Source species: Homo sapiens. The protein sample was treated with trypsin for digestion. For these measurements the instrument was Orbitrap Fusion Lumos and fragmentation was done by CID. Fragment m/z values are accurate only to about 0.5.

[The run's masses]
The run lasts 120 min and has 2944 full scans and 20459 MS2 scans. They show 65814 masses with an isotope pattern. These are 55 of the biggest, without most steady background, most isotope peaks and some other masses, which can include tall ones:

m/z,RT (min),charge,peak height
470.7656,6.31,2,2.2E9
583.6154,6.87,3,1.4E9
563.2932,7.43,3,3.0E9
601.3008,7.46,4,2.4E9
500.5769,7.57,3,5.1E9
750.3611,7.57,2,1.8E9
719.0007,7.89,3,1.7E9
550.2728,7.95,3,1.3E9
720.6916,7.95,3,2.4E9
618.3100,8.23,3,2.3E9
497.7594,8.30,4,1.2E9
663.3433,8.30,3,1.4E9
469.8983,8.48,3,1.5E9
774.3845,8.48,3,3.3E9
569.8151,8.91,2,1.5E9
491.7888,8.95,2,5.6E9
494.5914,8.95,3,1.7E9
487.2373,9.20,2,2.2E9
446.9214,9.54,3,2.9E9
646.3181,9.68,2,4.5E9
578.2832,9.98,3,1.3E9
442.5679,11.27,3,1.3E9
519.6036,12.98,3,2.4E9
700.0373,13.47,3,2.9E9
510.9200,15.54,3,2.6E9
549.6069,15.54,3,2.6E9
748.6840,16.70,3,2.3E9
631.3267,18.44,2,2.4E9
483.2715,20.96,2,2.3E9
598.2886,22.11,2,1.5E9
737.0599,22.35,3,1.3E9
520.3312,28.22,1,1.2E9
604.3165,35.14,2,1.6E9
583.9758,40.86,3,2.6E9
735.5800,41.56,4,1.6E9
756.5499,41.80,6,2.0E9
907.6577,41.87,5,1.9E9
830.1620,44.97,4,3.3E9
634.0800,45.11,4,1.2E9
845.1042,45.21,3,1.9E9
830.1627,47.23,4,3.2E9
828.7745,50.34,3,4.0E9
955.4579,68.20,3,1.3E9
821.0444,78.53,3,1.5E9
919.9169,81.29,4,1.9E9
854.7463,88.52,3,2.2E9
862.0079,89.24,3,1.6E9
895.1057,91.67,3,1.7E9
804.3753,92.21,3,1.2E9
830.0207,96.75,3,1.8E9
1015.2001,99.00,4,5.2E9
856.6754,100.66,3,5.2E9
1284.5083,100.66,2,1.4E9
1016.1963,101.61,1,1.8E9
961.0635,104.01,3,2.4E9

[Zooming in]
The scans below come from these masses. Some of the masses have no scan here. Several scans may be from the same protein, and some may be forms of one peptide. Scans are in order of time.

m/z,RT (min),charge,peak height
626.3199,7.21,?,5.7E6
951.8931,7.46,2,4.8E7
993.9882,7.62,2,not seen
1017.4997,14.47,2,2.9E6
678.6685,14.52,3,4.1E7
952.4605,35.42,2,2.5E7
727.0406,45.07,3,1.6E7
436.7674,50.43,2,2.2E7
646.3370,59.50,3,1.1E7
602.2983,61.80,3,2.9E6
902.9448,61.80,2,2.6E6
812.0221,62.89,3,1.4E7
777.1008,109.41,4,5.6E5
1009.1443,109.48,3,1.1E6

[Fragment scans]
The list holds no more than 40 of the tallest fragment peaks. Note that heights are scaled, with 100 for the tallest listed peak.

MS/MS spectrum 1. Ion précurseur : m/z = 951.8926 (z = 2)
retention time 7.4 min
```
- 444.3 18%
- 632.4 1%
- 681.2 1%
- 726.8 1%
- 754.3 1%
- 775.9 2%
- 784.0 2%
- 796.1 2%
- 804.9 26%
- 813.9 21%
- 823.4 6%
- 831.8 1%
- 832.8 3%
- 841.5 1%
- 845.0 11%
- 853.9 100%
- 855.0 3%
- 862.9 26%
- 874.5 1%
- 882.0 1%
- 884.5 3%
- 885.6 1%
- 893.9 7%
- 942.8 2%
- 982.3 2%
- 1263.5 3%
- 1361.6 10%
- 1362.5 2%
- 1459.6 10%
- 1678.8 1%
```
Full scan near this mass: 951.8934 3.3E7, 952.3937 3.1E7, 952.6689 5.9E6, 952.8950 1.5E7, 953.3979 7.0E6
Proposed sequence: (tmt)-VDGPRS(ph)PS(ph)YGRS(ph)R
Match confidence: 65%
Competing matches: (tmt)-VDGPRS(ph)PSY(ph)GRS(ph)R (confidence 10%); (tmt)-VDGPRS(ph)PS(ph)Y(ph)GRSR (confidence 10%)
From: Serine/arginine-rich splicing factor 1 (SRSF1, Q07955)
Fragment annotation, assuming the first: 444.3 b2, 1361.6 y11-H3PO4, 1459.6 y11, 823.4 b6-H3PO4, 884.5 y7-H3PO4, 1362.5 y11-H3PO4 13C, 885.6 y7-H3PO4 13C

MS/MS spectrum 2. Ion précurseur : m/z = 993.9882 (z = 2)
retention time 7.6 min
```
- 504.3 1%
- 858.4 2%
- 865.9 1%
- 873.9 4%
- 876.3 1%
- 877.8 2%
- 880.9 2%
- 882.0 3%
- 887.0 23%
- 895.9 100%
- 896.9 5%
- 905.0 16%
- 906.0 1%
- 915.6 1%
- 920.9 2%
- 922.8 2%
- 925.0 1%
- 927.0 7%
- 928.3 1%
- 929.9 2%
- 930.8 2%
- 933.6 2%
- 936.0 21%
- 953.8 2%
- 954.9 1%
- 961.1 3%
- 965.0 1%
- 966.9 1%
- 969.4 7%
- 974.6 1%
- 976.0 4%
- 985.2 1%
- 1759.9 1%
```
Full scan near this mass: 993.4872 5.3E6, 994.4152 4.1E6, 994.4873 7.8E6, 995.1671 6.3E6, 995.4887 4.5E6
Proposed sequence: (tmt)-AS(ph)TSK(tmt)SESS(ph)QK(tmt)
Match confidence: 15%
Competing matches: (tmt)-ASTS(ph)K(tmt)SESS(ph)QK(tmt) (confidence 10%); (tmt)-AS(ph)TSK(tmt)SES(ph)SQK(tmt) (confidence 10%); (tmt)-ASTS(ph)K(tmt)SES(ph)SQK(tmt) (confidence 10%)
From: Small ribosomal subunit protein eS6 (RPS6, P62753), if the peptide is right
Fragment annotation, assuming the first: 887.0 y5, 504.3 y2, 876.3 y6-H3PO4, 915.6 b5-H3PO4

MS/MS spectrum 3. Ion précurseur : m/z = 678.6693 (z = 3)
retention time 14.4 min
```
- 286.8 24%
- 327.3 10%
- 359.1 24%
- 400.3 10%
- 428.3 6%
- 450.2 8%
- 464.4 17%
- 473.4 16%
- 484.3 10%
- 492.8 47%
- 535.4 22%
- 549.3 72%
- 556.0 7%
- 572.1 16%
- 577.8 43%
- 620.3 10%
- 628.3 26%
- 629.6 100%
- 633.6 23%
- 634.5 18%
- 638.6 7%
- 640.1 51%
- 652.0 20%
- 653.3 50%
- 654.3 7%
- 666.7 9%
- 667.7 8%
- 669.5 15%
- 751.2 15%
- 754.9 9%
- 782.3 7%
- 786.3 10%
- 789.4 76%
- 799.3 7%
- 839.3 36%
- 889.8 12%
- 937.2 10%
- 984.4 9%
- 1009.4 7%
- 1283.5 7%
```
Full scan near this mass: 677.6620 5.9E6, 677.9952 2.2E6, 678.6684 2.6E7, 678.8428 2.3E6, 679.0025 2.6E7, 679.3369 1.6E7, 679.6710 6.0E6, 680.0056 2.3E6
Proposed sequence: (tmt)-RADLNQGIGEPQS(ph)PSR
Match confidence: 90%
Competing matches: (tmt)-RADLNQGIGEPQSPS(ph)R (confidence 5%)
From: EF-hand domain-containing protein D2 (EFHD2, Q96C19)
Fragment annotation, assuming the first: 789.4 y14^2+ or b13-H3PO4^2+, 549.3 b8^2+, 653.3 y6-H3PO4, 492.8 b7^2+, 577.8 b9^2+, 839.3 y8-H3PO4, 359.1 y3, 286.8 b3^2+, 633.6 b10-H2O^2+ or b10-NH3^2+, 464.4 b6^2+, 572.1 b3, 751.2 y6, 400.3 b5^2+, 937.2 y8, 327.3 y6-H3PO4^2+, 666.7 y12-NH3^2+ or y12-H2O^2+, 754.9 b12^2+, 984.4 b7, 556.0 y5-H3PO4, 1283.5 b10, 1009.4 y10-H3PO4, 799.3 b5, 428.3 y4-H3PO4

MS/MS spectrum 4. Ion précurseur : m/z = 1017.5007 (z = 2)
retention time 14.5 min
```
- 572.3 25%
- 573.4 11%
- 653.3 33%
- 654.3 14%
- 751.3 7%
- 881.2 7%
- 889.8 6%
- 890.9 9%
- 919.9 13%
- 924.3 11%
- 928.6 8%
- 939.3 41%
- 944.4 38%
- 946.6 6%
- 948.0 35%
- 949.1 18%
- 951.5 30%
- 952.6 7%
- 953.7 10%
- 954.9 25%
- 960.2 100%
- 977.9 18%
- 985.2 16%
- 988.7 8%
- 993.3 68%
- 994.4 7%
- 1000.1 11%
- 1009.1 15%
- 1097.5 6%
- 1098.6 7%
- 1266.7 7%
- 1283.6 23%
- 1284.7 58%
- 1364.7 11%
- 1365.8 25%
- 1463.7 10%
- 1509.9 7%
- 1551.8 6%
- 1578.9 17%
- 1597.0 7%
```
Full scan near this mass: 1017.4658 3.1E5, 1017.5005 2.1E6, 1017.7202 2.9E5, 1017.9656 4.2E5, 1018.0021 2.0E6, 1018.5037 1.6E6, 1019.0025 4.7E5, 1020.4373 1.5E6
Same neutral mass as scan 3, in a different charge state and at about the same time. Recurring here: that scan's b3, b10 and y6.
Proposed sequence: (tmt)-RADLNQGIGEPQS(ph)PSR
Match confidence: 50%
Competing matches: (tmt)-RADLNQGIGEPQSPS(ph)R (confidence 40%)
From: EF-hand domain-containing protein D2 (EFHD2, Q96C19)
Fragment annotation, assuming the first: 653.3 y6-H3PO4, 572.3 b3, 1283.6 b10, 573.4 b3 13C, 1364.7 y13-H3PO4, 751.3 y6, 1266.7 b10-NH3, 1097.5 b8

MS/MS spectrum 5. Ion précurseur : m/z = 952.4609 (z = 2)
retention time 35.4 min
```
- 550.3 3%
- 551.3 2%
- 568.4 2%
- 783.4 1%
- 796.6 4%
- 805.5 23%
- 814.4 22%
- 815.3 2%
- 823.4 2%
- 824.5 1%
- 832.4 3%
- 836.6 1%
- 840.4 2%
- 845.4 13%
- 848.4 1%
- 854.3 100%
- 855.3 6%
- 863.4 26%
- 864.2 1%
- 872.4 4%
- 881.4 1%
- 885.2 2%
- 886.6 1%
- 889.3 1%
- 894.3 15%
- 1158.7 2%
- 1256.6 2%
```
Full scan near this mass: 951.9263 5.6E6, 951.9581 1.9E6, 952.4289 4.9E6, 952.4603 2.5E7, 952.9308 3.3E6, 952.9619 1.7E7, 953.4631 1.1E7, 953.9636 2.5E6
Proposed sequence: (tmt)-RLS(ph)S(ph)LRASTS(ph)K(tmt)
Match confidence: 20%
Competing matches: (tmt)-RLS(ph)S(ph)LRAS(ph)TSK(tmt) (confidence 20%); (tmt)-RLS(ph)S(ph)LRAST(ph)SK(tmt) (confidence 10%); (tmt)-RLS(ph)SLRAS(ph)TS(ph)K(tmt) (confidence 10%)
From: Small ribosomal subunit protein eS6 (RPS6, P62753), if the peptide is right
Fragment annotation, assuming the first: 805.5 a4, 568.4 b3-H3PO4, 848.4 b5-H3PO4

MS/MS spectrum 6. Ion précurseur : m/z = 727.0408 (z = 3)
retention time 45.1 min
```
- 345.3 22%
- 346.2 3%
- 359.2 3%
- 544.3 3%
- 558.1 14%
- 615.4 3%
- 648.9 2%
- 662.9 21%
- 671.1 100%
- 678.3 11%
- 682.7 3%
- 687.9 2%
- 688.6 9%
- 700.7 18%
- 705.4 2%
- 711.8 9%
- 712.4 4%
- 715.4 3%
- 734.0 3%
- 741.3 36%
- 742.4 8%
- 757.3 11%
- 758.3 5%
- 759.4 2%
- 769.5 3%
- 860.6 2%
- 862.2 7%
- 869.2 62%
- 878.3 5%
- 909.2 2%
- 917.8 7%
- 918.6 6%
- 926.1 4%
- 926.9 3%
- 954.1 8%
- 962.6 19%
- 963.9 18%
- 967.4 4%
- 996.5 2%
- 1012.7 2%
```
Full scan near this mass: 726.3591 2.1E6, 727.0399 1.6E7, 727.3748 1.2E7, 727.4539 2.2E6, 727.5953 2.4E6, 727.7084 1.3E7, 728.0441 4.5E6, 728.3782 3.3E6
Proposed sequence: (tmt)-EGQAGS(ph)PEK(tmt)PLSDLGR
Match confidence: 99%
From: Histone acetyltransferase KAT6A (KAT6A, Q92794) (or a close relative)
Fragment annotation: 671.1 y10^2+, 869.2 b13-H3PO4^2+, 741.3 b6-H3PO4, 345.3 y3, 662.9 b9-H3PO4^2+, 558.1 y8^2+, 757.3 y7, 711.8 b9^2+ or b10-H3PO4^2+, 954.1 b15-H3PO4^2+, 742.4 b6-H3PO4 13C, 862.2 y15-H3PO4^2+, 758.3 y7 13C, 967.4 b8-H3PO4, 615.4 b4, 544.3 b3, 769.5 y13-H3PO4^2+, 734.0 y12-H3PO4^2+, 359.2 b1, 860.6 b12^2+, 705.4 y11-H3PO4^2+

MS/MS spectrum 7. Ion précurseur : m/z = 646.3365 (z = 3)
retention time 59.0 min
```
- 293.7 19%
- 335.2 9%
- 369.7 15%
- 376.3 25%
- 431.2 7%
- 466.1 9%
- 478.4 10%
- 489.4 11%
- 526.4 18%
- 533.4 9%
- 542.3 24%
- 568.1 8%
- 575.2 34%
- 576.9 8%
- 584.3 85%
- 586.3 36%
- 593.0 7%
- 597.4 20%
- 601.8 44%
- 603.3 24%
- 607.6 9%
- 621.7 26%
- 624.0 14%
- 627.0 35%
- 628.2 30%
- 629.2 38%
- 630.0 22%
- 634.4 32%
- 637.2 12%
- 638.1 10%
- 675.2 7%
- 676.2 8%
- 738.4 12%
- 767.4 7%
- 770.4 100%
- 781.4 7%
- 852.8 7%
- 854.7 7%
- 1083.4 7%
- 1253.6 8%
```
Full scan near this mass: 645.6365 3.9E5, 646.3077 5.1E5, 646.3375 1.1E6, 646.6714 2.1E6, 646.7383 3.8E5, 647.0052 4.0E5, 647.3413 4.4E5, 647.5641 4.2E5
Proposed sequence: (tmt)-NSPLEPDTST(ph)PLK(tmt)
Match confidence: 95%
From: Histone acetyltransferase KAT6A (KAT6A, Q92794)
Fragment annotation: 770.4 b5, 584.3 y8^2+, 586.3 y3, 376.3 y1, 542.3 b8^2+, 293.7 y3^2+, 489.4 y2, 478.4 y6^2+, 335.2 y4-H3PO4^2+, 533.4 b8-H2O^2+, 1253.6 b10-H3PO4, 576.9 b9-H2O^2+, 781.4 b12^2+, 1083.4 b8, 767.4 y4, 431.2 b2

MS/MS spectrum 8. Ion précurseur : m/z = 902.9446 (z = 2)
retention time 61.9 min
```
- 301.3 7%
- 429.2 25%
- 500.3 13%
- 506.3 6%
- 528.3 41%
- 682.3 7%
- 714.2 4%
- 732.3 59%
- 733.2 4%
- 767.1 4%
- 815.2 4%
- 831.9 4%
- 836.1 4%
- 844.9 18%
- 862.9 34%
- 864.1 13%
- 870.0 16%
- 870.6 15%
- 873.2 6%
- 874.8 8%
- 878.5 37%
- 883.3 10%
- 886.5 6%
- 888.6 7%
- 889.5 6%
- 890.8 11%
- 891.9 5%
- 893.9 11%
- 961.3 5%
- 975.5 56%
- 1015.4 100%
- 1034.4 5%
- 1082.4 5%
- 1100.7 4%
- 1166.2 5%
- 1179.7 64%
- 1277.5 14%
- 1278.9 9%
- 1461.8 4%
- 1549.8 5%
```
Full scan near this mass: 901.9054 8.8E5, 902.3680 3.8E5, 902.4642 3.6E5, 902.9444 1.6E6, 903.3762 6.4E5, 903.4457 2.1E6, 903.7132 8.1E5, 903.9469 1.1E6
Proposed sequence: (tmt)-AQVPGPLT(ph)PEMEAR
Match confidence: 99%
From: tRNA endonuclease ANKZF1 (ANKZF1, Q9H8Y5)
Fragment annotation: 1179.7 y11-H3PO4, 732.3 y6, 975.5 b8-H3PO4, 528.3 b3, 429.2 b2, 1277.5 y11, 500.3 a3, 893.9 prec-H2O^2+, 682.3 b5, 301.3 b1, 506.3 y4, 1082.4 y10-H3PO4, 733.2 y6 13C, 714.2 y6-H2O, 1461.8 b12-H3PO4, 815.2 y7-H3PO4

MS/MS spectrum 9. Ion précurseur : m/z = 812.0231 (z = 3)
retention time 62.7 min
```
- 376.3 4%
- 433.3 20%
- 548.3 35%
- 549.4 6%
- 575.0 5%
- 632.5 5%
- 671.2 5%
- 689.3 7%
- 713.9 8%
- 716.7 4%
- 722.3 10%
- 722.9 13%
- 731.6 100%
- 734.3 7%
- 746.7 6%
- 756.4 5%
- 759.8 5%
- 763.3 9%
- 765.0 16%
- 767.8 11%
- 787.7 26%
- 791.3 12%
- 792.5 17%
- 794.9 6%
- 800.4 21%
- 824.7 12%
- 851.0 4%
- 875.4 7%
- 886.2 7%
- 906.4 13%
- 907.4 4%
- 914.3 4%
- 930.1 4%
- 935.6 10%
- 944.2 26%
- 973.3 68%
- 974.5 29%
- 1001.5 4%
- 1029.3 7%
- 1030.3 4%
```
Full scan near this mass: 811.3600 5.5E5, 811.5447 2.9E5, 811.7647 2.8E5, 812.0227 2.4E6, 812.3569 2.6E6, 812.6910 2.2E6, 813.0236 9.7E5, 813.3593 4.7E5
Proposed sequence: (tmt)-SS(ph)TSDWPTDNQDGWDGK(tmt)
Match confidence: 35%
Competing matches: (tmt)-SSTS(ph)DWPTDNQDGWDGK(tmt) (confidence 25%); (tmt)-SST(ph)SDWPTDNQDGWDGK(tmt) (confidence 20%); (tmt)-S(ph)STSDWPTDNQDGWDGK(tmt) (confidence 15%)
From: Histone acetyltransferase KAT6A (KAT6A, Q92794)
Fragment annotation, assuming the first: 731.6 y11^2+, 973.3 b6, 548.3 y3, 974.5 b6 13C, 944.2 b14^2+, 433.3 y2, 765.0 b11^2+, 906.4 y6, 791.3 y5, 824.7 y12^2+, 722.3 y11-H2O^2+, 734.3 y4, 689.3 b5-H3PO4, 875.4 b6-H3PO4, 549.4 y3 13C, 575.0 y8^2+, 632.5 y9^2+, 1001.5 b15^2+, 376.3 y1, 851.0 b13^2+, 907.4 y6 13C

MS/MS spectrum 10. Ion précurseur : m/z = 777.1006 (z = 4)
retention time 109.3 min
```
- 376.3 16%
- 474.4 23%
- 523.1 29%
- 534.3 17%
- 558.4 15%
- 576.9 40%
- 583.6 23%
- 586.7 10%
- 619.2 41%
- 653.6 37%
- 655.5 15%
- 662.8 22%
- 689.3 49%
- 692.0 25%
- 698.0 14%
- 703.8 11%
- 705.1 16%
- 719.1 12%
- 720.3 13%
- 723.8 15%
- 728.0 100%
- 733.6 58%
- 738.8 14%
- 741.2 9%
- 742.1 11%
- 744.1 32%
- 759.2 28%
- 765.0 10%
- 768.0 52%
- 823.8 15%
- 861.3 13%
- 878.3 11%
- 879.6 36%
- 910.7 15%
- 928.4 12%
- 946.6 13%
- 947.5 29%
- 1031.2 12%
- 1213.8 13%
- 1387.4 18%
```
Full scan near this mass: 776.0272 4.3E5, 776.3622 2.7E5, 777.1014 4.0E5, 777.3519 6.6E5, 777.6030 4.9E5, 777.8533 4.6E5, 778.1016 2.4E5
Proposed sequence: (tmt)-DEPPPLS(ph)PAPLT(ph)PAT(ph)PSSLDPFFSR
Match confidence: 60%
Competing matches: (tmt)-DEPPPLS(ph)PAPLTPAT(ph)PSS(ph)LDPFFSR (confidence 5%); (tmt)-DEPPPLS(ph)PAPLTPAT(ph)PS(ph)SLDPFFSR (confidence 5%)
From: E3 ubiquitin-protein ligase HUWE1 (HUWE1, Q7Z6Z7), if the peptide is right
Fragment annotation, assuming the first: 576.9 y10^2+, 653.6 y5, 474.4 b2, 1213.8 b9, 1031.2 y18^2+, 928.4 b15-H3PO4^2+, 878.3 b14-H2O^2+ or b6

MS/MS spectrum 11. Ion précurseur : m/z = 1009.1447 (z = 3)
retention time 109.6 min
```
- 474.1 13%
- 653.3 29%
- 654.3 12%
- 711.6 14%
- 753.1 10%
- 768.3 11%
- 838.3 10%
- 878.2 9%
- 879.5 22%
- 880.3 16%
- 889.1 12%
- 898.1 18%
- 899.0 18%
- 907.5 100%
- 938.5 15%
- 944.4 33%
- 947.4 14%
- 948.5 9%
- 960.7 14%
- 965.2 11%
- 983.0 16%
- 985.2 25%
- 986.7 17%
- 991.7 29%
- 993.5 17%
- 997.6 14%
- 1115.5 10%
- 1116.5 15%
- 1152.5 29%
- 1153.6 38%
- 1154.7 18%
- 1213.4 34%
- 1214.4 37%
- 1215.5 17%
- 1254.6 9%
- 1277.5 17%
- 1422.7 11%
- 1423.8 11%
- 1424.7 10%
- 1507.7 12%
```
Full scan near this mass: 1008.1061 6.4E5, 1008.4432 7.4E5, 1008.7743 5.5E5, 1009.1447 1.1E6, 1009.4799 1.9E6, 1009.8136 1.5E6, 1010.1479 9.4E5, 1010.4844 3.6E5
Proposed sequence: (tmt)-DEPPPLS(ph)PAPLT(ph)PATPSSLDPFFSR
Match confidence: 35%
Competing matches: (tmt)-DEPPPLS(ph)PAPLTPAT(ph)PSSLDPFFSR (confidence 30%); (tmt)-DEPPPLS(ph)PAPLTPATPSS(ph)LDPFFSR (confidence 10%); (tmt)-DEPPPLS(ph)PAPLTPATPS(ph)SLDPFFSR (confidence 5%)
From: E3 ubiquitin-protein ligase HUWE1 (HUWE1, Q7Z6Z7), if the peptide is right
Fragment annotation, assuming the first: 1213.4 b9, 1152.5 y10, 653.3 y5, 898.1 y16-H2O^2+, 711.6 y13^2+, 947.4 b7-H3PO4, 474.1 b2, 654.3 y5 13C, 768.3 y6, 753.1 y14-H3PO4^2+, 1115.5 b9-H3PO4, 838.3 b14-H3PO4^2+, 878.2 b14-H2O^2+ or b6, 948.5 b7-H3PO4 13C

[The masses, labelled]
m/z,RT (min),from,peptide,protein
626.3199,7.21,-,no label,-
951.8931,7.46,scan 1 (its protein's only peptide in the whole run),(tmt)-VDGPRS(ph)PS(ph)YGRS(ph)R (site uncertain),SRSF1 (rests on one peptide)
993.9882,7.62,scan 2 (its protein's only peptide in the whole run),(tmt)-AS(ph)TSK(tmt)SESS(ph)QK(tmt) (only a guess),"RPS6, if the peptide is right (rests on one peptide)"
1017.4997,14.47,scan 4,(tmt)-RADLNQGIGEPQS(ph)PSR (site uncertain),EFHD2
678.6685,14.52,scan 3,(tmt)-RADLNQGIGEPQS(ph)PSR (site uncertain),EFHD2
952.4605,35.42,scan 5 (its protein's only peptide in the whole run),(tmt)-RLS(ph)S(ph)LRASTS(ph)K(tmt) (only a guess),"RPS6, if the peptide is right (rests on one peptide)"
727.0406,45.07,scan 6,(tmt)-EGQAGS(ph)PEK(tmt)PLSDLGR,KAT6A (or a close relative)
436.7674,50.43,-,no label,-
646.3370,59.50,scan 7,(tmt)-NSPLEPDTST(ph)PLK(tmt),KAT6A
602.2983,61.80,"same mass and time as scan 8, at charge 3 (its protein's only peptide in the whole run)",(tmt)-AQVPGPLT(ph)PEMEAR,ANKZF1 (rests on one peptide)
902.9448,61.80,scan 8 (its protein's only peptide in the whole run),(tmt)-AQVPGPLT(ph)PEMEAR,ANKZF1 (rests on one peptide)
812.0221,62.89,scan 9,(tmt)-SS(ph)TSDWPTDNQDGWDGK(tmt) (site uncertain),KAT6A
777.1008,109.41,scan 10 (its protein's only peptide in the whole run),(tmt)-DEPPPLS(ph)PAPLT(ph)PAT(ph)PSSLDPFFSR (uncertain),"HUWE1, if the peptide is right (rests on one peptide)"
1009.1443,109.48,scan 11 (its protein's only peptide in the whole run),(tmt)-DEPPPLS(ph)PAPLT(ph)PATPSSLDPFFSR (only a guess),"HUWE1, if the peptide is right (rests on one peptide)"

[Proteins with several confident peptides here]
- Scans 6, 7 and 9: 3 peptides of Histone acetyltransferase KAT6A (KAT6A, Q92794). These scans cover residues 447-463, 673-688 and 1135-1147 of its 2004 residues. 1 of the peptides could also come from a close relative.